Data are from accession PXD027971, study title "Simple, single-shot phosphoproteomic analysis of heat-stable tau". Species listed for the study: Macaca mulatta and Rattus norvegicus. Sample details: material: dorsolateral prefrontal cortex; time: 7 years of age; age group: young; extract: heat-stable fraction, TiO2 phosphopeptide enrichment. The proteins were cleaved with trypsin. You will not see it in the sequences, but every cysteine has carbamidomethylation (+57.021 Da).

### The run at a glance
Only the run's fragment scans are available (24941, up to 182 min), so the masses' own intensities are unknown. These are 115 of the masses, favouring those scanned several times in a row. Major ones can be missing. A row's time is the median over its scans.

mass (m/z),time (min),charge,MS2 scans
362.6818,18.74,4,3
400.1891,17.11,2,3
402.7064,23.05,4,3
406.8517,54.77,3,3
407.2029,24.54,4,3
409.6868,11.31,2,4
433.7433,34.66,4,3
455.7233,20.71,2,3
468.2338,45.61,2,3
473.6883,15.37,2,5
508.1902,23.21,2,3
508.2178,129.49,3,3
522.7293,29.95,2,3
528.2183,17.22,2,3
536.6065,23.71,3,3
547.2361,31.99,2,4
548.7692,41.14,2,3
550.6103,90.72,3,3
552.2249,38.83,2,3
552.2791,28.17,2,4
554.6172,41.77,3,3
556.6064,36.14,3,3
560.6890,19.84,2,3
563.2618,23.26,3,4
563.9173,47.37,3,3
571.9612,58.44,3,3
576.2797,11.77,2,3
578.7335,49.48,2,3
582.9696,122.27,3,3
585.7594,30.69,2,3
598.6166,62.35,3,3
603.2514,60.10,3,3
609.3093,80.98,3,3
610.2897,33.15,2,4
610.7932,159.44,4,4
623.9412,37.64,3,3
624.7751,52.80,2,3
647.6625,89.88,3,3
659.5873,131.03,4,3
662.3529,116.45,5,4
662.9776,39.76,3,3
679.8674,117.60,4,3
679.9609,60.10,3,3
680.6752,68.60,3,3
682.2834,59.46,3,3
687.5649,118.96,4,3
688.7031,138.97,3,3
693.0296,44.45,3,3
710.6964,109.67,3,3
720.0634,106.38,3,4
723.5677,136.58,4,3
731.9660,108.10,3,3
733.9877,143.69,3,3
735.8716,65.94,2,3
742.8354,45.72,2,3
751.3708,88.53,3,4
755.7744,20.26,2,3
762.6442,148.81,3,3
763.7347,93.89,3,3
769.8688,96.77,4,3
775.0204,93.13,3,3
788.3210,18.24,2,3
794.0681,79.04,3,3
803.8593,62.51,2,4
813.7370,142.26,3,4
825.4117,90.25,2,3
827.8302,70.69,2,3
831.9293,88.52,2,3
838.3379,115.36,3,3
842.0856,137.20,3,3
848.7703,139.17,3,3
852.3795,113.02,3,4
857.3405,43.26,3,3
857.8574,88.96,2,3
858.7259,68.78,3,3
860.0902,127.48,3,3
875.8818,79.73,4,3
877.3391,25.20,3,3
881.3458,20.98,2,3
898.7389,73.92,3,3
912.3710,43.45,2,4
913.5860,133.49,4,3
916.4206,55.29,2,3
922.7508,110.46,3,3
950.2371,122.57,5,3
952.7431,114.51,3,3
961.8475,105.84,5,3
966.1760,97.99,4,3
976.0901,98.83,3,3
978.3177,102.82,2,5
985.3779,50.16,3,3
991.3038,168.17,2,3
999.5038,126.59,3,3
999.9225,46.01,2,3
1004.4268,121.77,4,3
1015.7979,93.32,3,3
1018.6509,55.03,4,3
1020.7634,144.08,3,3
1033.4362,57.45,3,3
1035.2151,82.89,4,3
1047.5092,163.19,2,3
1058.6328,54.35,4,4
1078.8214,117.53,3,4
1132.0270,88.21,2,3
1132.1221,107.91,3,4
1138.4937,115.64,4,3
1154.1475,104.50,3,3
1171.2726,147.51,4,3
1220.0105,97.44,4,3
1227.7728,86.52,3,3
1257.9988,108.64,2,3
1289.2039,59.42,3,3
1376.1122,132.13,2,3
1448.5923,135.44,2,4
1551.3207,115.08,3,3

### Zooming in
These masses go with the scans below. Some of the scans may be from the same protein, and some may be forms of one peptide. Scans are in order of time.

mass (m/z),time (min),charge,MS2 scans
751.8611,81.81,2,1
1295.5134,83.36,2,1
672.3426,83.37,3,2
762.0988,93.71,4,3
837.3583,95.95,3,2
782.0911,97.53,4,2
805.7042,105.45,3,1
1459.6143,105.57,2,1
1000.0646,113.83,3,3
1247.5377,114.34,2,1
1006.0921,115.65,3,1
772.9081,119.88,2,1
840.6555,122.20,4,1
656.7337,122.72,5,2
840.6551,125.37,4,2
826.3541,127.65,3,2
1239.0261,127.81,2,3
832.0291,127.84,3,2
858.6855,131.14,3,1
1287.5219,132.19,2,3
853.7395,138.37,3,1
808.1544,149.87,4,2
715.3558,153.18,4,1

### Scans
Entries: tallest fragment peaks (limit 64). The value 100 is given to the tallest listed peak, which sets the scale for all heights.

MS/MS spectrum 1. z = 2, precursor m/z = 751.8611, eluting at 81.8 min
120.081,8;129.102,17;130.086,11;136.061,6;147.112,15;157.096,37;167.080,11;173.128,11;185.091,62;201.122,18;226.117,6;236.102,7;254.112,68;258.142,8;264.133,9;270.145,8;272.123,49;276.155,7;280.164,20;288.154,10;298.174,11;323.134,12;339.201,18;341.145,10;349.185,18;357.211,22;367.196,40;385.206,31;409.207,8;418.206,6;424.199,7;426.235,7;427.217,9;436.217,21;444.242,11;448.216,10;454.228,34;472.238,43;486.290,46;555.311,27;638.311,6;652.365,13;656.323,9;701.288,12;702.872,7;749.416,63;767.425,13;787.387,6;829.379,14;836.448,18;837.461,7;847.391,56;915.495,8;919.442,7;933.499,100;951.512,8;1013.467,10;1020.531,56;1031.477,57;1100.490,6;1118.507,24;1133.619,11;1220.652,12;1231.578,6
Possible identities:
#1 SPSLSPSPPS[Phospho]PIEK	50%
#2 SPSLSPSPPS[Phospho]PLEK	50%
The I/L forms fit the peaks equally well.
From: Microtubule-associated protein 1B (EGK_16567, G7MU92)
Ion assignments under the best match:
* 129.102 = y1-H2O+
* 130.086 = y1-NH3+
* 147.112 = y1+
* 157.096 = a2+
* 167.080 = b2-H2O+
* 173.128 = SL-CO internal
* 185.091 = b2+
* 201.122 = SL internal
* 254.112 = b3-H2O+
* 258.142 = y2-H2O+
* 270.145 = SLS-H2O internal
* 272.123 = b3+
* 276.155 = y2+
* 280.164 = PSL-H2O internal
* 288.154 = SLS internal
* 298.174 = PSL internal
* 357.211 = a4+
* 367.196 = b4-H2O+
* 385.206 = b4+
* 424.199 = y7++
* 444.242 = a5+
* 454.228 = b5-H2O+
* 472.238 = b5+
* 486.290 = y4+
* 555.311 = y5-H3PO4+
* 638.311 = b7-H2O+
* 652.365 = y6-H3PO4+
* 656.323 = b7+
* 701.288 = PPS[Phospho]PIE internal
* 702.872 = precursor-H3PO4++
* 749.416 = y7-H3PO4+
* 829.379 = y7-H2O+
* 836.448 = y8-H3PO4+
* 847.391 = y7+
* 919.442 = b10-H3PO4+
* 933.499 = y9-H3PO4+
* 1013.467 = y9-H2O+
* 1020.531 = y10-H3PO4+
* 1031.477 = y9+
* 1100.490 = y10-H2O+
* 1118.507 = y10+
* 1133.619 = y11-H3PO4+
* 1220.652 = y12-H3PO4+

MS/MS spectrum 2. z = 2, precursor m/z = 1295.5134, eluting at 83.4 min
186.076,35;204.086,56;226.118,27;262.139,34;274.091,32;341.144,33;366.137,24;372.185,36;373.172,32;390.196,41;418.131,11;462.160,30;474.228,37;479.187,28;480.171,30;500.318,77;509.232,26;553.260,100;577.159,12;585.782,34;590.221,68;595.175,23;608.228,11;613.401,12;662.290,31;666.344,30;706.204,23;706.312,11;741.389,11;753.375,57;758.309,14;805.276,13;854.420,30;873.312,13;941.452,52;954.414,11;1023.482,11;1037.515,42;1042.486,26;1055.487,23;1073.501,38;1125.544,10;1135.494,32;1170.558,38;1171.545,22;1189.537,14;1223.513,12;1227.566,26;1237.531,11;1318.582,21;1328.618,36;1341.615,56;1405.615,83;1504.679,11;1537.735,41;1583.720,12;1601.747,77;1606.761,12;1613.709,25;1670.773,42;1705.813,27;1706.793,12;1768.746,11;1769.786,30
Possible identities:
#1 QSS[Phospho]PDQVS[Phospho]PVSEM[Oxidation]TSTSLYQDK	75%
#2 QS[Phospho]SPDQVS[Phospho]PVSEM[Oxidation]TSTSLYQDK	20%
Same sequence; the site is what is uncertain.
From: Microtubule-associated protein 1B (EGK_16567, G7MU92)
Ion assignments under the best match:
* 262.139 = y2+
* 341.144 = PDQ internal
* 372.185 = y3-H2O+
* 373.172 = y3-NH3+
* 390.196 = y3+
* 553.260 = y4+
* 577.159 = b5-H2O+
* 595.175 = b5+
* 666.344 = y5+
* 706.204 = b6-NH3+
* 753.375 = y6+
* 805.276 = b7-NH3+
* 854.420 = y7+
* 941.452 = y8+
* 1055.487 = y19-H3PO4++
* 1125.544 = y10-CH4SO+
* 1189.537 = y10+
* 1318.582 = y11+
* 1341.615 = y12-CH4SO+
* 1405.615 = y12+
* 1504.679 = y13+
* 1537.735 = y14-CH4SO+
* 1583.720 = y14-H2O+
* 1601.747 = y14+
* 1670.773 = y15-H3PO4+
* 1768.746 = y15+

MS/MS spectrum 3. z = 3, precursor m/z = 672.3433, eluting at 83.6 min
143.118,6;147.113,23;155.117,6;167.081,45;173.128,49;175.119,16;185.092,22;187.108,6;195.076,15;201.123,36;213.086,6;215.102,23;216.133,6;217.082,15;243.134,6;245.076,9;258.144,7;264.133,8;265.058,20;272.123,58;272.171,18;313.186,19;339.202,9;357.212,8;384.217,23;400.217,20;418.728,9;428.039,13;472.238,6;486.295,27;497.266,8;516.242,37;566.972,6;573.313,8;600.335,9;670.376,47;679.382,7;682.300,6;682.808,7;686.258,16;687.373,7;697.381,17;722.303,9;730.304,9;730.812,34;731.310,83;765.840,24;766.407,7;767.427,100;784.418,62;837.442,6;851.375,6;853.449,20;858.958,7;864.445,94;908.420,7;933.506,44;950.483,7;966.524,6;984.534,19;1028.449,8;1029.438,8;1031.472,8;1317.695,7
Possible identities:
#1 LSPSKSPSLSPS[Phospho]PPSPLEK	99%
From: Microtubule-associated protein 1B (EGK_16567, G7MU92)
Ion assignments:
* 147.113 = y1+
* 167.081 = SP-H2O internal
* 173.128 = a2+
* 185.092 = SP internal
* 201.123 = b2+
* 216.133 = SK internal
* 243.134 = LE internal
* 258.144 = y2-H2O+
* 265.058 = PS[Phospho] internal
* 272.123 = SPS internal
* 313.186 = PSK internal
* 384.217 = y7++
* 400.217 = SPSK internal
* 418.728 = y8-H3PO4++
* 486.295 = y4+
* 516.242 = y9++
* 600.335 = b6+
* 670.376 = y6+
* 679.382 = b7-H2O+
* 697.381 = b7+
* 766.407 = b8-H2O+
* 767.427 = y7+
* 784.418 = b8+
* 858.958 = y17-H3PO4++
* 933.506 = y9-H3PO4+
* 966.524 = b10-H2O+
* 984.534 = b10+
* 1031.472 = y9+
* 1317.695 = y13-H3PO4+

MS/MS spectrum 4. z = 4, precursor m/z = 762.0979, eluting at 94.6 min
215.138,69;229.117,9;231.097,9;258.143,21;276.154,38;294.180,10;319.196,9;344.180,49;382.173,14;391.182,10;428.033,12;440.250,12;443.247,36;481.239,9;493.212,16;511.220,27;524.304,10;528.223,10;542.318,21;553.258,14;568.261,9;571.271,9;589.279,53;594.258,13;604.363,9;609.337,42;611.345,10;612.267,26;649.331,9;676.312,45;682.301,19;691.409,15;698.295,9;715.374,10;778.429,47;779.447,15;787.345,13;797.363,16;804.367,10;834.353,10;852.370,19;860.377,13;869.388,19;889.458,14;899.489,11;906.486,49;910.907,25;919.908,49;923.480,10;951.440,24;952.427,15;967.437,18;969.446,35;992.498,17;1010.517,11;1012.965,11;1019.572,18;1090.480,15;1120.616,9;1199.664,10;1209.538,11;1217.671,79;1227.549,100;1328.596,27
Possible identities:
#1 TLEVVS[Phospho]PSQSVTGSAGHTPYYQSPTDEK	75%
#2 TLEVVSPS[Phospho]QSVTGSAGHTPYYQSPTDEK	20%
Same sequence; the site is what is uncertain.
From: Microtubule-associated protein 1B (EGK_16567, G7MU92)
Ion assignments under the best match:
* 215.138 = b2+
* 229.117 = EV internal
* 258.143 = y2-H2O+
* 276.154 = y2+
* 344.180 = b3+
* 391.182 = y3+
* 443.247 = b4+
* 524.304 = b5-H2O+
* 542.318 = b5+
* 571.271 = y5-H2O+
* 589.279 = y5+
* 611.345 = b6-H3PO4+
* 676.312 = y6+
* 787.345 = y7-NH3+
* 797.363 = y14++
* 804.367 = y7+
* 860.377 = y16-H2O++
* 869.388 = y16++
* 910.907 = y17-H2O++
* 919.908 = y17++
* 923.480 = b9-H3PO4+
* 967.437 = y8+
* 969.446 = y18++
* 1010.517 = b10-H3PO4+
* 1012.965 = y19++
* 1090.480 = b10-H2O+
* 1209.538 = y10-H2O+
* 1227.549 = y10+
* 1328.596 = y11+

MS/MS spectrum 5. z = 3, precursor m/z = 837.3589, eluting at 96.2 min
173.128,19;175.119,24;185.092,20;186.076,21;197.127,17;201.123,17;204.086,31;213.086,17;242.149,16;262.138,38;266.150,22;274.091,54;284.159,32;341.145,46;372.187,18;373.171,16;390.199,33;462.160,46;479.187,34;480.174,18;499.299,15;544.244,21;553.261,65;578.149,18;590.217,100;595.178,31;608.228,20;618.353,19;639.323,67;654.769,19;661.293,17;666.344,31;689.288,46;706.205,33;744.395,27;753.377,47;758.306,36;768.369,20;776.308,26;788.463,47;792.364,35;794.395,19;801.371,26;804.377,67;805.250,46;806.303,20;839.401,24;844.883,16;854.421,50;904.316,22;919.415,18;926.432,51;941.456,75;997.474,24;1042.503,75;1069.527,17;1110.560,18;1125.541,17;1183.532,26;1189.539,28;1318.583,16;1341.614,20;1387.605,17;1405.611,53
Possible identities:
#1 QSS[Phospho]PDQVSPVSEM[Oxidation]TSTSLYQDK	75%
#2 QS[Phospho]SPDQVSPVSEM[Oxidation]TSTSLYQDK	20%
Same sequence; the site is what is uncertain.
From: Microtubule-associated protein 1B (EGK_16567, G7MU92)
Ion assignments under the best match:
* 262.138 = y2+
* 266.150 = VSP-H2O internal
* 284.159 = VSP internal
* 341.145 = PDQ internal
* 372.187 = y3-H2O+
* 373.171 = y3-NH3+
* 390.199 = y3+
* 553.261 = y4+
* 578.149 = b5-NH3+
* 595.178 = b5+
* 666.344 = y5+
* 706.205 = b6-NH3+
* 753.377 = y6+
* 792.364 = y14-H2O++
* 801.371 = y14++
* 844.883 = y15++
* 854.421 = y7+
* 941.456 = y8+
* 1042.503 = y9+
* 1125.541 = y10-CH4SO+
* 1189.539 = y10+
* 1318.583 = y11+
* 1341.614 = y12-CH4SO+
* 1387.605 = y12-H2O+
* 1405.611 = y12+

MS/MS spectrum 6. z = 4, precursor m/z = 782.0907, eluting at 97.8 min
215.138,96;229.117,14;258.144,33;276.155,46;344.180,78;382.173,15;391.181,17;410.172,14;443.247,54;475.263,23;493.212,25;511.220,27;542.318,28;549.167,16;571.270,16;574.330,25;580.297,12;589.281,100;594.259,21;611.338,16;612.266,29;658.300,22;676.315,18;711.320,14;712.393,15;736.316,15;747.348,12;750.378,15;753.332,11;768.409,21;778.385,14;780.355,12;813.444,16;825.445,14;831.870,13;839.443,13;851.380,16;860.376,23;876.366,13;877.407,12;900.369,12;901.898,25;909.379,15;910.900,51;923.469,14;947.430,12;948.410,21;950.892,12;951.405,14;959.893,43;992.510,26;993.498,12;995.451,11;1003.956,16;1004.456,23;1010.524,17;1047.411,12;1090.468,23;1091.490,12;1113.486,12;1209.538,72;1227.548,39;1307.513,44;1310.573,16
Possible identities:
#1 TLEVVS[Phospho]PSQSVTGSAGHTPYYQS[Phospho]PTDEK	85%
#2 TLEVVSPS[Phospho]QSVTGSAGHTPYYQS[Phospho]PTDEK	10%
Same sequence; the site is what is uncertain.
From: Microtubule-associated protein 1B (EGK_16567, G7MU92)
Ion assignments under the best match:
* 215.138 = b2+
* 229.117 = EV internal
* 258.144 = y2-H2O+
* 276.155 = y2+
* 344.180 = b3+
* 391.181 = y3+
* 443.247 = b4+
* 542.318 = b5+
* 571.270 = y5-H2O+
* 589.281 = y5+
* 611.338 = b6-H3PO4+
* 658.300 = y6-H3PO4+
* 831.870 = y15-H3PO4++
* 860.376 = y16-H3PO4++
* 900.369 = y16-H2O++
* 910.900 = y17-H3PO4++
* 950.892 = y17-H2O++
* 959.893 = y17++
* 1003.956 = y19-H3PO4++
* 1004.456 = y19-H3PO4++ 13C
* 1090.468 = b10-H2O+
* 1209.538 = y10-H3PO4+
* 1307.513 = y10+

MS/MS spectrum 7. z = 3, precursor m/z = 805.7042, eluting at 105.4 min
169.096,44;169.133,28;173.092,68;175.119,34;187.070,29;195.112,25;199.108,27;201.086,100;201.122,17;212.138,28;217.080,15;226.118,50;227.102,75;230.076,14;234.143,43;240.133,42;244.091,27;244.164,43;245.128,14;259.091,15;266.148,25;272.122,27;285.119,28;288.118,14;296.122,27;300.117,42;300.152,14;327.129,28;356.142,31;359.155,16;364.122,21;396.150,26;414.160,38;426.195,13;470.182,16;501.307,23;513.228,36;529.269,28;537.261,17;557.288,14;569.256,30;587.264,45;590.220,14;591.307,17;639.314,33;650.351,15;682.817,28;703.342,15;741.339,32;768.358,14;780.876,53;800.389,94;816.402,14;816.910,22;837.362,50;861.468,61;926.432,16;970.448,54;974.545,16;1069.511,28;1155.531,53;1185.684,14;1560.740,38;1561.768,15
Possible identities:
#1 VSAEAEVAPVS[Phospho]PEVTQEVVEEH	90%
From: Microtubule-associated protein 1B (EGK_16567, G7MU92)
Ion assignments:
* 169.096 = b2-H2O+
* 240.133 = b3-H2O+
* 272.122 = AEA internal
* 285.119 = y2+
* 288.118 = SAE internal
* 300.152 = AEV internal
* 359.155 = TQE internal
* 396.150 = y3-H2O+
* 414.160 = y3+
* 426.195 = y7-H2O++
* 513.228 = y4+
* 569.256 = b6-H2O+
* 587.264 = b6+
* 590.220 = PVS[Phospho]PE internal
* 682.817 = y12-H3PO4++
* 741.339 = y6+
* 780.876 = y14-H3PO4++
* 816.402 = y15-H3PO4++
* 816.910 = y15-H3PO4++ 13C
* 970.448 = y8+
* 1069.511 = y9+
* 1560.740 = y14-H3PO4+

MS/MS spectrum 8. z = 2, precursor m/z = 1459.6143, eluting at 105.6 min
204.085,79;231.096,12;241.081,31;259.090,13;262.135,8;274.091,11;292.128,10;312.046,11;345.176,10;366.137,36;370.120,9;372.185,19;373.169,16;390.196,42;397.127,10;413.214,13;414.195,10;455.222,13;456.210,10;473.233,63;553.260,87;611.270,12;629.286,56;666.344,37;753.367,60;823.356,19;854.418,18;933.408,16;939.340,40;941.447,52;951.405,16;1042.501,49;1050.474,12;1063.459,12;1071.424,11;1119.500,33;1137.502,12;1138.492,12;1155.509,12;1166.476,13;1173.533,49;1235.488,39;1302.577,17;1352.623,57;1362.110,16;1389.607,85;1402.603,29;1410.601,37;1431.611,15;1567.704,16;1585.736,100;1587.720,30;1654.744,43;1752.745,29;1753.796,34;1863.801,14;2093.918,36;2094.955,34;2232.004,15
Possible identities:
#1 SEKQSS[Phospho]PDQVS[Phospho]PVSEMTSTSLYQDK	55%
#2 SEKQS[Phospho]SPDQVS[Phospho]PVSEMTSTSLYQDK	30%
Same sequence; the site is what is uncertain.
From: Microtubule-associated protein 1B (EGK_16567, G7MU92)
Ion assignments under the best match:
* 262.135 = y2+
* 292.128 = YQ internal
* 345.176 = b3+
* 372.185 = y3-H2O+
* 373.169 = y3-NH3+
* 390.196 = y3+
* 455.222 = b4-H2O+
* 456.210 = b4-NH3+
* 473.233 = b4+
* 553.260 = y4+
* 629.286 = b6-H3PO4+
* 666.344 = y5+
* 753.367 = y6+
* 854.418 = y7+
* 939.340 = b8+
* 941.447 = y8+
* 1042.501 = y9+
* 1155.509 = y10-H2O+
* 1166.476 = b10+
* 1173.533 = y10+
* 1235.488 = b11-H3PO4+
* 1302.577 = y11+
* 1389.607 = y12+
* 1410.601 = precursor-H3PO4++
* 1431.611 = b13-H3PO4+
* 1567.704 = y14-H2O+
* 1585.736 = y14+
* 1654.744 = y15-H3PO4+
* 1752.745 = y15+
* 1753.796 = y16-H3PO4+
* 2093.918 = y19-H3PO4+

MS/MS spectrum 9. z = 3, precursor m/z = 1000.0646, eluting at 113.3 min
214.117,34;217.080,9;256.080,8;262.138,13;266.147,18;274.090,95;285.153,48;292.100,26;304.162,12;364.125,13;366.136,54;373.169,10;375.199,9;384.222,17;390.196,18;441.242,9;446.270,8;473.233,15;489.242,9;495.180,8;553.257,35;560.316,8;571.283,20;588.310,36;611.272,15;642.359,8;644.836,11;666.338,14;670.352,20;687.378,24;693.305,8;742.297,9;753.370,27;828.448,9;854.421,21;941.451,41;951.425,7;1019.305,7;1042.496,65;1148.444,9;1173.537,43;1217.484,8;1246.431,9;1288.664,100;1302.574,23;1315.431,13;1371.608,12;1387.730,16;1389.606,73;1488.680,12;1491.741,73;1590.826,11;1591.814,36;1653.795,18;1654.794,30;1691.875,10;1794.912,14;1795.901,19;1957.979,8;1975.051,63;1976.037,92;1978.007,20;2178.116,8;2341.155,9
Possible identities:
#1 SEKQS[Phospho]S[Phospho]PDQVS[Phospho]PVSEMTSTSLYQDK	95%
From: Microtubule-associated protein 1B (EGK_16567, G7MU92)
Ion assignments:
* 217.080 = b2+
* 262.138 = y2+
* 364.125 = VS[Phospho]P internal
* 373.169 = y3-NH3+
* 390.196 = y3+
* 473.233 = b4+
* 553.257 = y4+
* 666.338 = y5+
* 753.370 = y6+
* 854.421 = y7+
* 941.451 = y8+
* 1019.305 = b8+
* 1042.496 = y9+
* 1148.444 = b10-H3PO4+
* 1173.537 = y10+
* 1246.431 = b10+
* 1302.574 = y11+
* 1371.608 = y12-H2O+
* 1389.606 = y12+
* 1488.680 = y13+

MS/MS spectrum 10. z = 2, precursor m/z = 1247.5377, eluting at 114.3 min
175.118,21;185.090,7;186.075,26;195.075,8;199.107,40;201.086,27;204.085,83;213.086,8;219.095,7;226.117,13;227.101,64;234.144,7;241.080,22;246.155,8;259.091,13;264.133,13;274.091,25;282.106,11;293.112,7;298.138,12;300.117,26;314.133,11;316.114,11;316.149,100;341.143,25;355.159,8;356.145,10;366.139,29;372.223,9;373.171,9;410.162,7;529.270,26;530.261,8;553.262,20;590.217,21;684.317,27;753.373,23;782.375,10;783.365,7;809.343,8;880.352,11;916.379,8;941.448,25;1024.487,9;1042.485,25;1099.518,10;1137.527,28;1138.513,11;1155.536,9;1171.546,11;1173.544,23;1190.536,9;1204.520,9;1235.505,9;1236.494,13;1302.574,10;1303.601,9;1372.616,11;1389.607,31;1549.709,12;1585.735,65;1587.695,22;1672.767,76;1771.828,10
Compared with scan 9, this peptide measures about 504.11 Da lighter. The peaks in common include that scan's y4+, y6+, y8+, y9+, y10+, y11+ and y12+.
Possible identities:
#1 QSS[Phospho]PDQVSPVSEMTSTSLYQDK	70%
#2 QS[Phospho]SPDQVSPVSEMTSTSLYQDK	15%
Same sequence; the site is what is uncertain.
From: Microtubule-associated protein 1B (EGK_16567, G7MU92)
Ion assignments under the best match:
* 298.138 = VSE-H2O internal
* 316.149 = VSE internal
* 341.143 = PDQ internal
* 373.171 = y3-NH3+
* 553.262 = y4+
* 753.373 = y6+
* 941.448 = y8+
* 1024.487 = y9-H2O+
* 1042.485 = y9+
* 1155.536 = y10-H2O+
* 1173.544 = y10+
* 1302.574 = y11+
* 1389.607 = y12+
* 1585.735 = y14+
* 1672.767 = y15+
* 1771.828 = y16+

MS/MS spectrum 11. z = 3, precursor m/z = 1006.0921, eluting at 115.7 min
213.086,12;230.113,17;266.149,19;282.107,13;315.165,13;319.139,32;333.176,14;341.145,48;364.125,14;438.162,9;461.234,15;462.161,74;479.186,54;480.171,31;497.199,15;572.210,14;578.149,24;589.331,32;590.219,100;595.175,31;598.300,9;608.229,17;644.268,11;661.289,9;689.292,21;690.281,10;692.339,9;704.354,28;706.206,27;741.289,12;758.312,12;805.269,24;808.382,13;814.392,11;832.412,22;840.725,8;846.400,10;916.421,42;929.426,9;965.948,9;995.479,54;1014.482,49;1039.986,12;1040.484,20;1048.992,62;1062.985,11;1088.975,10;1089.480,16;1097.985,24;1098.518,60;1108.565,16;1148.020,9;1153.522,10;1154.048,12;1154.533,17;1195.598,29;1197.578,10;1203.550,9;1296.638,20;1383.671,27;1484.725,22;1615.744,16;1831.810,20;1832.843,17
Possible identities:
#1 QSS[Phospho]PDQVS[Phospho]PVSEMTSTSLYQDKQEGK	75%
#2 QS[Phospho]SPDQVS[Phospho]PVSEMTSTSLYQDKQEGK	25%
Same sequence; the site is what is uncertain.
From: Microtubule-associated protein 1B (EGK_16567, G7MU92)
Ion assignments under the best match:
* 213.086 = PD internal
* 315.165 = y3-H2O+
* 333.176 = y3+
* 341.145 = PDQ internal
* 364.125 = VS[Phospho]P internal
* 461.234 = y4+
* 497.199 = b5-H3PO4+
* 578.149 = b5-NH3+
* 589.331 = y5+
* 595.175 = b5+
* 598.300 = y10++
* 692.339 = y12++
* 704.354 = y6+
* 706.206 = b6-NH3+
* 805.269 = b7-NH3+
* 808.382 = y14++
* 832.412 = y7+
* 916.421 = y16++
* 965.948 = y17++
* 995.479 = y8+
* 1014.482 = y18++
* 1048.992 = y19-H3PO4++
* 1088.975 = y19-H2O++
* 1089.480 = y19-H2O++ 13C
* 1097.985 = y19++
* 1098.518 = y20-H3PO4++
* 1108.565 = y9+
* 1195.598 = y10+
* 1296.638 = y11+
* 1383.671 = y12+
* 1484.725 = y13+
* 1615.744 = y14+

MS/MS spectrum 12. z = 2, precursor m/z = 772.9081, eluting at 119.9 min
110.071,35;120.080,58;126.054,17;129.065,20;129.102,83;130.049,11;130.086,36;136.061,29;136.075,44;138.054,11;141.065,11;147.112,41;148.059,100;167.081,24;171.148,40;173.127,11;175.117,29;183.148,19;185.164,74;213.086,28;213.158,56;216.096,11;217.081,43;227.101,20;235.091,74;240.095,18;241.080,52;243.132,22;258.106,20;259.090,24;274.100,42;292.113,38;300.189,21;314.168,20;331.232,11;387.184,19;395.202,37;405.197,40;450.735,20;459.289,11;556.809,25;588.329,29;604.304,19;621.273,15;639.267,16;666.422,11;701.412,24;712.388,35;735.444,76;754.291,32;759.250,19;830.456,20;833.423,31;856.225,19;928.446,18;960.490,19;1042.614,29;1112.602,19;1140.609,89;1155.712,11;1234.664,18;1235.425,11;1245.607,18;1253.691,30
Possible identities:
#1 VLSPLRS[Phospho]PPLIGSE	99%
From: Microtubule-associated protein 1B (EGK_16567, G7MU92)
Ion assignments:
* 130.049 = y1-H2O+
* 148.059 = y1+
* 185.164 = a2+
* 213.158 = b2+
* 217.081 = y2-H2O+
* 235.091 = y2+
* 274.100 = y3-H2O+
* 292.113 = y3+
* 300.189 = b3+
* 387.184 = y4-H2O+
* 405.197 = y4+
* 666.422 = b6+
* 712.388 = y7+
* 735.444 = b7-H3PO4+
* 833.423 = b7+
* 1140.609 = b10+
* 1155.712 = b11-H3PO4+
* 1234.664 = y12-H3PO4+
* 1245.607 = y11+
* 1253.691 = b11+

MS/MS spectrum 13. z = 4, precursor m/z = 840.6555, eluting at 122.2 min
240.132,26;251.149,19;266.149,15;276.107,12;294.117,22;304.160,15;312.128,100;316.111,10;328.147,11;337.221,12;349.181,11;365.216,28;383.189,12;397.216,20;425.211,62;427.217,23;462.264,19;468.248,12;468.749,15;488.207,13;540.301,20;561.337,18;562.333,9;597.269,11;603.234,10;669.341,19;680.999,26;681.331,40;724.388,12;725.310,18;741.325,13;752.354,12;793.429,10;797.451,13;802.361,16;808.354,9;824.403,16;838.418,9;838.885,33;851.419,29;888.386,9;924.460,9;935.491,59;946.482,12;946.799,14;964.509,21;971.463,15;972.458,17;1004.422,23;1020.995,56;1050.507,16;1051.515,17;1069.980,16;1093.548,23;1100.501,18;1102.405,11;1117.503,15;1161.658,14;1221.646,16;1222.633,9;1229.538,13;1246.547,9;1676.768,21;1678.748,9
Possible identities:
#1 SSHLPTEVIEKPPAVPVSFEISDAKDDS[Phospho]ER	99%
From: Microtubule-associated protein 1B (EGK_16567, G7MU92)
Ion assignments:
* 251.149 = HL internal
* 266.149 = PPA internal
* 294.117 = b3-H2O+
* 304.160 = y2+
* 312.128 = b3+
* 328.147 = PTE internal
* 365.216 = PPAV internal
* 397.216 = a4+
* 425.211 = b4+
* 427.217 = PTEV internal
* 488.207 = y4-H3PO4+
* 540.301 = PTEVI internal
* 603.234 = y5-H3PO4+
* 669.341 = PTEVIE internal
* 752.354 = b7+
* 793.429 = b15++
* 802.361 = y7-H3PO4+
* 838.885 = y15-H3PO4++
* 851.419 = b8+
* 946.482 = b9-H2O+
* 964.509 = b9+
* 972.458 = y18-H3PO4++
* 1004.422 = y9-H3PO4+
* 1020.995 = y19-H3PO4++
* 1069.980 = y19++
* 1093.548 = b10+
* 1102.405 = y9+
* 1117.503 = y10-H3PO4+
* 1221.646 = b11+
* 1246.547 = y11-H3PO4+
* 1676.768 = y15-H3PO4+
Likely also present: TDLNPDNLQGGDDLDPNYVLSSR [z=3] - y3+ 349.181, y4+ 462.264, y5+ 561.337, y8+ 935.491

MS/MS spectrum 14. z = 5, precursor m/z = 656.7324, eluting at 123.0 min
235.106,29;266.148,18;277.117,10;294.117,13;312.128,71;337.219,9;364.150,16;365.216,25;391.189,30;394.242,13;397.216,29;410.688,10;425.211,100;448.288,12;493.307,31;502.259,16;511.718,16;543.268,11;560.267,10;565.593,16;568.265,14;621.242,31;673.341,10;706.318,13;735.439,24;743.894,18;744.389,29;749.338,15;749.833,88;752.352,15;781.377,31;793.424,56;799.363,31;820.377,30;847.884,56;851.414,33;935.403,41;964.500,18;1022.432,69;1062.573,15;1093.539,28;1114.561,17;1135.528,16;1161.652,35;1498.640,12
Against scan 13, the neutral mass is about 79.97 Da lighter. Recurring here: scan 13's b3+, b4+, b7+, b8+, b9+, b10+ and b15++. Moved by the same mass: scan 13's y9+ to 1022.432.
Possible identities:
#1 SSHLPTEVIEKPPAVPVSFEISDAKDDSER	99%
From: Microtubule-associated protein 1B (EGK_16567, G7MU92)
Ion assignments:
* 235.106 = SF internal
* 266.148 = PPA internal
* 277.117 = FE internal
* 294.117 = b3-H2O+
* 312.128 = b3+
* 364.150 = SFE internal
* 365.216 = PPAV internal
* 391.189 = y3+
* 394.242 = KPPA internal
* 397.216 = a4+
* 410.688 = y7++
* 425.211 = b4+
* 511.718 = y9++
* 560.267 = PVSFE internal
* 565.593 = y15+++
* 568.265 = y10++
* 621.242 = y5+
* 706.318 = y12++
* 743.894 = b14++
* 744.389 = b14++ 13C
* 749.338 = y6+
* 749.833 = y13++
* 752.352 = b7+
* 793.424 = b15++
* 799.363 = y14++
* 820.377 = y7+
* 847.884 = y15++
* 851.414 = b8+
* 935.403 = y8+
* 964.500 = b9+
* 1022.432 = y9+
* 1093.539 = b10+
* 1135.528 = y10+
* 1498.640 = y13+

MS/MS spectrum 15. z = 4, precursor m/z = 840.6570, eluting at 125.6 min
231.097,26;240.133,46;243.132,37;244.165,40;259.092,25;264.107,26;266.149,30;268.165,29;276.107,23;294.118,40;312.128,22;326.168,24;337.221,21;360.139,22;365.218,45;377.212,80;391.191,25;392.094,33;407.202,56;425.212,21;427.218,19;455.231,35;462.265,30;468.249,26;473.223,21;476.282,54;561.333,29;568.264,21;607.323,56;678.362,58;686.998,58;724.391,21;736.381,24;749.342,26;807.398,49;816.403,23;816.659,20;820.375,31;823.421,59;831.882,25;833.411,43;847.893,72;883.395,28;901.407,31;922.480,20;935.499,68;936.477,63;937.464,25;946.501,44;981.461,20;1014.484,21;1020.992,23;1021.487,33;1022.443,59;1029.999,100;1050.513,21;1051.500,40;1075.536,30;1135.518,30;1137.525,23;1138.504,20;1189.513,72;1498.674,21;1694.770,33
Possible identities:
#1 SSHLPT[Phospho]EVIEKPPAVPVSFEISDAKDDSER	40%
#2 S[Phospho]SHLPTEVIEKPPAVPVSFEISDAKDDSER	25%
#3 SS[Phospho]HLPTEVIEKPPAVPVSFEISDAKDDSER	25%
Same sequence; the site is what is uncertain.
From: Microtubule-associated protein 1B (EGK_16567, G7MU92)
Ion assignments under the best match:
* 266.149 = PPA internal
* 268.165 = PAV internal
* 294.118 = b3-H2O+
* 312.128 = b3+
* 365.218 = PPAV internal
* 391.191 = y3+
* 407.202 = b4-H2O+
* 425.212 = b4+
* 561.333 = PPAVPV internal
* 568.264 = y10++
* 686.998 = y19+++
* 749.342 = y6+
* 820.375 = y7+
* 833.411 = b15++
* 847.893 = y15++
* 922.480 = b17-H2O++
* 946.501 = b9-H3PO4+
* 981.461 = y18++
* 1020.992 = y19-H2O++
* 1021.487 = y19-NH3++
* 1022.443 = y9+
* 1029.999 = y19++
* 1075.536 = b10-H3PO4+
* 1135.518 = y10+
* 1498.674 = y13+
* 1694.770 = y15+

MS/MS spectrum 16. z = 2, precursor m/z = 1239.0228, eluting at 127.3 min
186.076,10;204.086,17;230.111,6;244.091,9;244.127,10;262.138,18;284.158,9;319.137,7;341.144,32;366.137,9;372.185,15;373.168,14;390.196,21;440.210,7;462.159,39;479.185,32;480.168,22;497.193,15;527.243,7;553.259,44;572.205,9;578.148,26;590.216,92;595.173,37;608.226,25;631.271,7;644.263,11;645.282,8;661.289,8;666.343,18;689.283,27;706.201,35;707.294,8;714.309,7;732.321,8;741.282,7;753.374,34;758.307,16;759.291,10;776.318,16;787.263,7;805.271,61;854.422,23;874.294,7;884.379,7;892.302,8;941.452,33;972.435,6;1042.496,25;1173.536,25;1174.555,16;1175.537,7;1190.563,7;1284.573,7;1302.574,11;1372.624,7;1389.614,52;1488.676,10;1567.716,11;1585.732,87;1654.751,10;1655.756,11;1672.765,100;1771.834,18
Relative to scan 9, this peptide measures about 521.14 Da lighter. Recurring here: scan 9's y6+, y7+, y8+, y9+, y10+, y11+, y12+ and y13+.
Possible identities:
#1 [Gln->pyro-Glu]-QSS[Phospho]PDQVSPVSEMTSTSLYQDK	75%
#2 [Gln->pyro-Glu]-QS[Phospho]SPDQVSPVSEMTSTSLYQDK	20%
Same sequence; the site is what is uncertain.
From: Microtubule-associated protein 1B (EGK_16567, G7MU92)
Ion assignments under the best match:
* 244.091 = DQ internal
* 244.127 = y2-H2O+
* 262.138 = y2+
* 284.158 = VSP internal
* 341.144 = PDQ internal
* 372.185 = y3-H2O+
* 373.168 = y3-NH3+
* 390.196 = y3+
* 440.210 = PDQV internal
* 480.168 = b5-H3PO4+
* 527.243 = PDQVS internal
* 553.259 = y4+
* 578.148 = b5+
* 608.226 = b6-H3PO4+
* 666.343 = y5+
* 706.201 = b6+
* 707.294 = b7-H3PO4+
* 753.374 = y6+
* 787.263 = b7-H2O+
* 805.271 = b7+
* 854.422 = y7+
* 874.294 = b8-H2O+
* 892.302 = b8+
* 941.452 = y8+
* 1042.496 = y9+
* 1173.536 = y10+
* 1284.573 = y11-H2O+
* 1302.574 = y11+
* 1389.614 = y12+
* 1488.676 = y13+
* 1567.716 = y14-H2O+
* 1585.732 = y14+
* 1654.751 = y15-H2O+
* 1655.756 = y15-H2O+ 13C
* 1672.765 = y15+
* 1771.834 = y16+

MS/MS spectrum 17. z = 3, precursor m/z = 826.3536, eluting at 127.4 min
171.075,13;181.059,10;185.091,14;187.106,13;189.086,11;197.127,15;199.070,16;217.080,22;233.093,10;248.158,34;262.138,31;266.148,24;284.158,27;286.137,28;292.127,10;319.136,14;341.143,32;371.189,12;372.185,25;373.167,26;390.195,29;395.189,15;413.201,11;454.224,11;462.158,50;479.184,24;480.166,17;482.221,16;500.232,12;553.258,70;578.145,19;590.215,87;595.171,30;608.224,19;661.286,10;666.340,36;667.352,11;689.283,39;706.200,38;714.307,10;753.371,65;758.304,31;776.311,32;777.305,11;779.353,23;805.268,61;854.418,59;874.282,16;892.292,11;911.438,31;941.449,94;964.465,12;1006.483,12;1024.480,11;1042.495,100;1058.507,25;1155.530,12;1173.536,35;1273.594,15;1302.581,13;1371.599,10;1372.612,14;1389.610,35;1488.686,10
Against scan 9, this peptide measures about 521.13 Da lighter. The peaks in common include scan 9's y6+, y7+, y8+, y9+, y10+, y11+, y12+ and y13+.
Possible identities:
#1 [Gln->pyro-Glu]-QSS[Phospho]PDQVSPVSEMTSTSLYQDK	95%
From: Microtubule-associated protein 1B (EGK_16567, G7MU92)
Ion assignments:
* 171.075 = a2+
* 181.059 = b2-H2O+
* 185.091 = SP internal
* 187.106 = VS internal
* 189.086 = TS internal
* 197.127 = PV internal
* 199.070 = b2+
* 217.080 = SE internal
* 233.093 = MT internal
* 262.138 = y2+
* 266.148 = VSP-H2O internal
* 284.158 = VSP internal
* 292.127 = YQ internal
* 341.143 = PDQ internal
* 371.189 = SPVS internal
* 372.185 = y3-H2O+
* 373.167 = y3-NH3+
* 390.195 = y3+
* 413.201 = PVSE internal
* 480.166 = b5-H3PO4+
* 553.258 = y4+
* 578.145 = b5+
* 608.224 = b6-H3PO4+
* 666.340 = y5+
* 706.200 = b6+
* 753.371 = y6+
* 805.268 = b7+
* 854.418 = y7+
* 892.292 = b8+
* 941.449 = y8+
* 1024.480 = y9-H2O+
* 1042.495 = y9+
* 1155.530 = y10-H2O+
* 1173.536 = y10+
* 1302.581 = y11+
* 1371.599 = y12-H2O+
* 1372.612 = y12-H2O+ 13C
* 1389.610 = y12+
* 1488.686 = y13+

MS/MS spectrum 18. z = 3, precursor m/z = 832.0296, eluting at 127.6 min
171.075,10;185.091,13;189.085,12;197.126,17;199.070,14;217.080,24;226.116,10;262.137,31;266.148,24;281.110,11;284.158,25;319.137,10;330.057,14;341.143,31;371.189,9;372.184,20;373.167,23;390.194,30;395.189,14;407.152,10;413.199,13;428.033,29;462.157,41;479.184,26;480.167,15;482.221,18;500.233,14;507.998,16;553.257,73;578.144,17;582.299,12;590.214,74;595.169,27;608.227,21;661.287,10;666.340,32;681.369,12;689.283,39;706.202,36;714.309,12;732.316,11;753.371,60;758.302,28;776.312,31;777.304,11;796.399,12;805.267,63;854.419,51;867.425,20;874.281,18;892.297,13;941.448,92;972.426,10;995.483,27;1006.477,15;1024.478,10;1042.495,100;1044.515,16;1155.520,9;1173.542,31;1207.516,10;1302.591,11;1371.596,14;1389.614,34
Against scan 17, this peptide measures about 17.03 Da heavier. Recurring here: scan 17's y4+, y5+, y6+, y7+, y8+, y9+, y10+ and y12+. Shifted by that mass: scan 17's b5+ to 595.169.
Possible identities:
#1 QSS[Phospho]PDQVSPVSEMTSTSLYQDK	90%
#2 QS[Phospho]SPDQVSPVSEMTSTSLYQDK	5%
Same sequence; the site is what is uncertain.
From: Microtubule-associated protein 1B (EGK_16567, G7MU92)
Ion assignments under the best match:
* 171.075 = TS-H2O internal
* 185.091 = SP internal
* 189.085 = TS internal
* 197.126 = PV internal
* 199.070 = b2-NH3+
* 217.080 = SE internal
* 262.137 = y2+
* 266.148 = VSP-H2O internal
* 284.158 = VSP internal
* 341.143 = PDQ internal
* 371.189 = SPVS internal
* 372.184 = y3-H2O+
* 373.167 = y3-NH3+
* 390.194 = y3+
* 407.152 = YQD internal
* 413.199 = PVSE internal
* 553.257 = y4+
* 578.144 = b5-NH3+
* 595.169 = b5+
* 666.340 = y5+
* 706.202 = b6-NH3+
* 753.371 = y6+
* 805.267 = b7-NH3+
* 854.419 = y7+
* 892.297 = b8-NH3+
* 941.448 = y8+
* 1024.478 = y9-H2O+
* 1042.495 = y9+
* 1155.520 = y10-H2O+
* 1173.542 = y10+
* 1371.596 = y12-H2O+
* 1389.614 = y12+

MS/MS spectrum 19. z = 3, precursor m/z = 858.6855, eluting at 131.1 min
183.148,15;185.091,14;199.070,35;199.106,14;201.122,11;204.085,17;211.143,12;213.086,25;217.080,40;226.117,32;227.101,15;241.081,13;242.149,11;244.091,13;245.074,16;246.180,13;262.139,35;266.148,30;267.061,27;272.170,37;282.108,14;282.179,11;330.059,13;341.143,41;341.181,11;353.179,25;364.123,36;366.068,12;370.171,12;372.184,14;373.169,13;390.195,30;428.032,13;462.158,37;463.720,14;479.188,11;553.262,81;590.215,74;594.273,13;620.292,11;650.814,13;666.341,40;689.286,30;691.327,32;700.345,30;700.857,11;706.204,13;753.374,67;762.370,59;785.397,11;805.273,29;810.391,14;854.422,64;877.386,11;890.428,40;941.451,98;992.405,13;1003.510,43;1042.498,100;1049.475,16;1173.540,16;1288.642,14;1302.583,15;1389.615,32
Relative to scan 18, this peptide measures about 79.97 Da heavier. Recurring here: that scan's y4+, y5+, y6+, y7+, y8+, y9+, y10+ and y12+.
Possible identities:
#1 QSS[Phospho]PDQVS[Phospho]PVSEMTSTSLYQDK	90%
#2 QS[Phospho]SPDQVS[Phospho]PVSEMTSTSLYQDK	5%
Same sequence; the site is what is uncertain.
From: Microtubule-associated protein 1B (EGK_16567, G7MU92)
Ion assignments under the best match:
* 185.091 = PD-CO internal
* 199.070 = b2-NH3+
* 201.122 = SL internal
* 213.086 = PD internal
* 217.080 = SE internal
* 244.091 = DQ internal
* 262.139 = y2+
* 341.143 = PDQ internal
* 364.123 = VS[Phospho]P internal
* 366.068 = b3-NH3+
* 372.184 = y3-H2O+
* 373.169 = y3-NH3+
* 390.195 = y3+
* 553.262 = y4+
* 666.341 = y5+
* 706.204 = b6-NH3+
* 753.374 = y6+
* 805.273 = b7-NH3+
* 854.422 = y7+
* 941.451 = y8+
* 1042.498 = y9+
* 1173.540 = y10+
* 1302.583 = y11+
* 1389.615 = y12+

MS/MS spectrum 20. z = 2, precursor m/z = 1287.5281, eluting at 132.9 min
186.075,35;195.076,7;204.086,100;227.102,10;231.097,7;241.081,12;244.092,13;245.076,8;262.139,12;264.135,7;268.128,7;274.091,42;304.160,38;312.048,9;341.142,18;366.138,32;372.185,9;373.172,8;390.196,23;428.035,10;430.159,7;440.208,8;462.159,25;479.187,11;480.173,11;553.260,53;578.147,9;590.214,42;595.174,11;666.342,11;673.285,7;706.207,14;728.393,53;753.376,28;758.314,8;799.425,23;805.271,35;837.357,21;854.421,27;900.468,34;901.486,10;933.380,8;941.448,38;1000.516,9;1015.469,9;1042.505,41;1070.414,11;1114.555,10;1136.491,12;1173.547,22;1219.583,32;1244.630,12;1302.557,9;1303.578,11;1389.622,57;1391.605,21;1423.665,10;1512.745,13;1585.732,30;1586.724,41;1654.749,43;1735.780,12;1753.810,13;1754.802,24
The same neutral mass as scan 19, in a different charge state, but 2 min later. Recurring here: scan 19's y4+, y5+, y6+, y7+, y8+, y9+, y10+ and y12+.
Possible identities:
#1 QSS[Phospho]PDQVS[Phospho]PVSEMTSTSLYQDK	75%
#2 QS[Phospho]SPDQVS[Phospho]PVSEMTSTSLYQDK	20%
Same sequence; the site is what is uncertain.
From: Microtubule-associated protein 1B (EGK_16567, G7MU92)
Ion assignments under the best match:
* 262.139 = y2+
* 341.142 = PDQ internal
* 372.185 = y3-H2O+
* 373.172 = y3-NH3+
* 390.196 = y3+
* 553.260 = y4+
* 578.147 = b5-NH3+
* 595.174 = b5+
* 666.342 = y5+
* 706.207 = b6-NH3+
* 753.376 = y6+
* 805.271 = b7-NH3+
* 854.421 = y7+
* 941.448 = y8+
* 1042.505 = y9+
* 1173.547 = y10+
* 1389.622 = y12+
* 1585.732 = y14+
* 1586.724 = y14+ 13C
* 1654.749 = y15-H3PO4+
* 1753.810 = y16-H3PO4+
* 1754.802 = y16-H3PO4+ 13C

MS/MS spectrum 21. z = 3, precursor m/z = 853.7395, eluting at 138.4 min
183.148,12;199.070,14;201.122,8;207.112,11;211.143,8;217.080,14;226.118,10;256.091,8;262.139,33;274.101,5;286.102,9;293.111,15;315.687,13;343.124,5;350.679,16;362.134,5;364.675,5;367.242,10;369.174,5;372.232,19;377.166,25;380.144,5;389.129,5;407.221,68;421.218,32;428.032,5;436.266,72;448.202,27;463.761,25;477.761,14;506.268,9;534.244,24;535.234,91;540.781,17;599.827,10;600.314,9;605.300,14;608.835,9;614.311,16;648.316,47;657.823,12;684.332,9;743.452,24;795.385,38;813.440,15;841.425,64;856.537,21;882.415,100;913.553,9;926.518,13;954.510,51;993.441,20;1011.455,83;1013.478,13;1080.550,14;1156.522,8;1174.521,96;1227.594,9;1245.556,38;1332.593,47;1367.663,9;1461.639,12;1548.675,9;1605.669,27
Possible identities:
#1 PLRS[Phospho]PPLIGSESAYESFLSADDK	99%
From: Microtubule-associated protein 1B (EGK_16567, G7MU92)
Ion assignments:
* 183.148 = a2+
* 199.070 = SE-H2O internal
* 201.122 = LS internal
* 211.143 = b2+
* 217.080 = SE internal
* 256.091 = GSE-H2O internal
* 262.139 = y2+
* 274.101 = GSE internal
* 293.111 = YE internal
* 315.687 = b6-H3PO4++
* 362.134 = YES-H2O internal
* 364.675 = b6++
* 367.242 = b3+
* 372.232 = b7-H3PO4++
* 377.166 = y3+
* 380.144 = YES internal
* 389.129 = SADD internal
* 421.218 = b7++
* 436.266 = b4-H3PO4+
* 448.202 = y4+
* 477.761 = b8++
* 506.268 = b9++
* 534.244 = b4+
* 535.234 = y5+
* 540.781 = b10-H2O++
* 605.300 = b11-H2O++
* 608.835 = b12-H3PO4++
* 614.311 = b11++
* 648.316 = y6+
* 657.823 = b12++
* 684.332 = b13-H2O++
* 743.452 = b7-H3PO4+
* 795.385 = y7+
* 813.440 = a7+
* 841.425 = b7+
* 856.537 = b8-H3PO4+
* 882.415 = y8+
* 913.553 = b9-H3PO4+
* 926.518 = a8+
* 954.510 = b8+
* 993.441 = y9-H2O+
* 1011.455 = y9+
* 1013.478 = y19++
* 1080.550 = b10-H2O+
* 1156.522 = y10-H2O+
* 1174.521 = y10+
* 1227.594 = b11+
* 1245.556 = y11+
* 1332.593 = y12+
* 1367.663 = b13-H2O+
* 1461.639 = y13+
* 1548.675 = y14+
* 1605.669 = y15+

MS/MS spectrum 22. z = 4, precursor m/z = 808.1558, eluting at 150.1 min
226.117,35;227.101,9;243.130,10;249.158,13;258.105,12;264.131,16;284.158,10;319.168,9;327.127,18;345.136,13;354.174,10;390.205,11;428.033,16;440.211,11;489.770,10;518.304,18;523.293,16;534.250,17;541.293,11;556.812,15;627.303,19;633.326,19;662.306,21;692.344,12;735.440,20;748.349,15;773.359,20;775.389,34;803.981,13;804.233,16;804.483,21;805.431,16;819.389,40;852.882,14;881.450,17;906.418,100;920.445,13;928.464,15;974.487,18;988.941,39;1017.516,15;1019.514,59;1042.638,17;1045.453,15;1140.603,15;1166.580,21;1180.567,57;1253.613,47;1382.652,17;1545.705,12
Possible identities:
#1 VLSPLRS[Phospho]PPLIGSESAYESFLSADDKASGR	45%
#2 VLS[Phospho]PLRSPPLIGSESAYESFLSADDKASGR	45%
Same sequence; the site is what is uncertain.
From: Microtubule-associated protein 1B (EGK_16567, G7MU92)
Ion assignments under the best match:
* 319.168 = y3+
* 390.205 = y4+
* 518.304 = y5+
* 627.303 = y12++
* 633.326 = y6+
* 735.440 = b7-H3PO4+
* 748.349 = y7+
* 773.359 = y14++
* 819.389 = y8+
* 906.418 = y9+
* 988.941 = y19++
* 1019.514 = y10+
* 1042.638 = b10-H3PO4+
* 1140.603 = b10+
* 1166.580 = y11+
* 1253.613 = y12+
* 1382.652 = y13+
* 1545.705 = y14+

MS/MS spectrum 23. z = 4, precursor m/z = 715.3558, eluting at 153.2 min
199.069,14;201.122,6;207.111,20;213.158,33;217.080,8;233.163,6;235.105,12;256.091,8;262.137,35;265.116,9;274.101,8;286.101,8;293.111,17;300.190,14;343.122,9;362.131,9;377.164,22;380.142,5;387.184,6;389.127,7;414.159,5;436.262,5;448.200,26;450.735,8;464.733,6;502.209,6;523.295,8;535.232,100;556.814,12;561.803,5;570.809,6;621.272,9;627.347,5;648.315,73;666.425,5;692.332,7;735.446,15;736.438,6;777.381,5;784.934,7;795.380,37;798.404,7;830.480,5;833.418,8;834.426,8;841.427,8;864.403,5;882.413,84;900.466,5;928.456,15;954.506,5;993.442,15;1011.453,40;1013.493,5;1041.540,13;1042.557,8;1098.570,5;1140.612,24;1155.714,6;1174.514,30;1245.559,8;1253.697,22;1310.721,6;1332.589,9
Compared with scan 21, the neutral mass is about 299.20 Da heavier. Recurring here: that scan's y5+, y6+, y7+, y8+, y9+, y10+, y11+ and y12+. Moved by the same mass, divided by the ion's charge: scan 21's b3+ to 666.425 (b6+ here), b7+ to 1140.612 (b10+ here), b7++ to 570.809 (b10++ here), b8+ to 1253.697 (b11+ here), b8++ to 627.347 (b11++ here).
Possible identities:
#1 VLSPLRS[Phospho]PPLIGSESAYESFLSADDK	98%
From: Microtubule-associated protein 1B (EGK_16567, G7MU92)
Ion assignments:
* 199.069 = SE-H2O internal
* 201.122 = LS internal
* 207.111 = AY-CO internal
* 213.158 = b2+
* 217.080 = SE internal
* 235.105 = AY internal
* 256.091 = GSE-H2O internal
* 262.137 = y2+
* 265.116 = YE-CO internal
* 274.101 = GSE internal
* 293.111 = YE internal
* 300.190 = b3+
* 362.131 = YES-H2O internal
* 377.164 = y3+
* 380.142 = YES internal
* 387.184 = IGSE internal
* 389.127 = SADD internal
* 448.200 = y4+
* 535.232 = y5+
* 561.803 = b10-H2O++
* 570.809 = b10++
* 627.347 = b11++
* 648.315 = y6+
* 666.425 = b6+
* 735.446 = b7-H3PO4+
* 777.381 = y7-H2O+
* 795.380 = y7+
* 798.404 = b15-H2O++
* 833.418 = b7+
* 834.426 = b16-NH3++
* 864.403 = y8-H2O+
* 882.413 = y8+
* 993.442 = y9-H2O+
* 1011.453 = y9+
* 1140.612 = b10+
* 1155.714 = b11-H3PO4+
* 1174.514 = y10+
* 1245.559 = y11+
* 1253.697 = b11+
* 1310.721 = b12+
* 1332.589 = y12+

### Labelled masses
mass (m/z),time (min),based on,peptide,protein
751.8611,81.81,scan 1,SPSLSPSPPS[Phospho]PIEK (I or L uncertain),Microtubule-associated protein 1B (G7MU92)
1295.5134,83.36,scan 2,QSS[Phospho]PDQVS[Phospho]PVSEM[Oxidation]TSTSLYQDK (site uncertain),Microtubule-associated protein 1B (G7MU92)
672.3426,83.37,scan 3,LSPSKSPSLSPS[Phospho]PPSPLEK,Microtubule-associated protein 1B (G7MU92)
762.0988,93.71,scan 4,TLEVVS[Phospho]PSQSVTGSAGHTPYYQSPTDEK (site uncertain),Microtubule-associated protein 1B (G7MU92)
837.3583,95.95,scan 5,QSS[Phospho]PDQVSPVSEM[Oxidation]TSTSLYQDK (site uncertain),Microtubule-associated protein 1B (G7MU92)
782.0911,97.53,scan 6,TLEVVS[Phospho]PSQSVTGSAGHTPYYQS[Phospho]PTDEK (site uncertain),Microtubule-associated protein 1B (G7MU92)
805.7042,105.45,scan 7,VSAEAEVAPVS[Phospho]PEVTQEVVEEH,Microtubule-associated protein 1B (G7MU92)
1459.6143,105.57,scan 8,SEKQSS[Phospho]PDQVS[Phospho]PVSEMTSTSLYQDK (site uncertain),Microtubule-associated protein 1B (G7MU92)
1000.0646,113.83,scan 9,SEKQS[Phospho]S[Phospho]PDQVS[Phospho]PVSEMTSTSLYQDK,Microtubule-associated protein 1B (G7MU92)
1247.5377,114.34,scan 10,QSS[Phospho]PDQVSPVSEMTSTSLYQDK (site uncertain),Microtubule-associated protein 1B (G7MU92)
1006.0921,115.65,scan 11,QSS[Phospho]PDQVS[Phospho]PVSEMTSTSLYQDKQEGK (site uncertain),Microtubule-associated protein 1B (G7MU92)
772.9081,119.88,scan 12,VLSPLRS[Phospho]PPLIGSE,Microtubule-associated protein 1B (G7MU92)
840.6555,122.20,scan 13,SSHLPTEVIEKPPAVPVSFEISDAKDDS[Phospho]ER,Microtubule-associated protein 1B (G7MU92)
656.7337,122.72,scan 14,SSHLPTEVIEKPPAVPVSFEISDAKDDSER,Microtubule-associated protein 1B (G7MU92)
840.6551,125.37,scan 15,SSHLPT[Phospho]EVIEKPPAVPVSFEISDAKDDSER (site uncertain),Microtubule-associated protein 1B (G7MU92)
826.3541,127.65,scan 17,[Gln->pyro-Glu]-QSS[Phospho]PDQVSPVSEMTSTSLYQDK,Microtubule-associated protein 1B (G7MU92)
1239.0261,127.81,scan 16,[Gln->pyro-Glu]-QSS[Phospho]PDQVSPVSEMTSTSLYQDK (site uncertain),Microtubule-associated protein 1B (G7MU92)
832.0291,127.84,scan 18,QSS[Phospho]PDQVSPVSEMTSTSLYQDK (site uncertain),Microtubule-associated protein 1B (G7MU92)
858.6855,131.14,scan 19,QSS[Phospho]PDQVS[Phospho]PVSEMTSTSLYQDK (site uncertain),Microtubule-associated protein 1B (G7MU92)
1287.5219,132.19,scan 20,QSS[Phospho]PDQVS[Phospho]PVSEMTSTSLYQDK (site uncertain),Microtubule-associated protein 1B (G7MU92)
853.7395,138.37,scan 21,PLRS[Phospho]PPLIGSESAYESFLSADDK,Microtubule-associated protein 1B (G7MU92)
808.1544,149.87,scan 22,VLSPLRS[Phospho]PPLIGSESAYESFLSADDKASGR (site uncertain),Microtubule-associated protein 1B (G7MU92)
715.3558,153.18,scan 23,VLSPLRS[Phospho]PPLIGSESAYESFLSADDK,Microtubule-associated protein 1B (G7MU92)

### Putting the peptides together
- Scans 1, 2, 3, 4, 5, 6, 7, 8, 9, 10, 11, 12, 13, 14, 15, 16, 17, 18, 19, 20, 21, 22 and 23: 12 peptides of Microtubule-associated protein 1B (EGK_16567, G7MU92). These scans cover residues 1251-1269, 1288-1309, 1317-1374, 1394-1423 and 1433-1461 of its 2468 residues.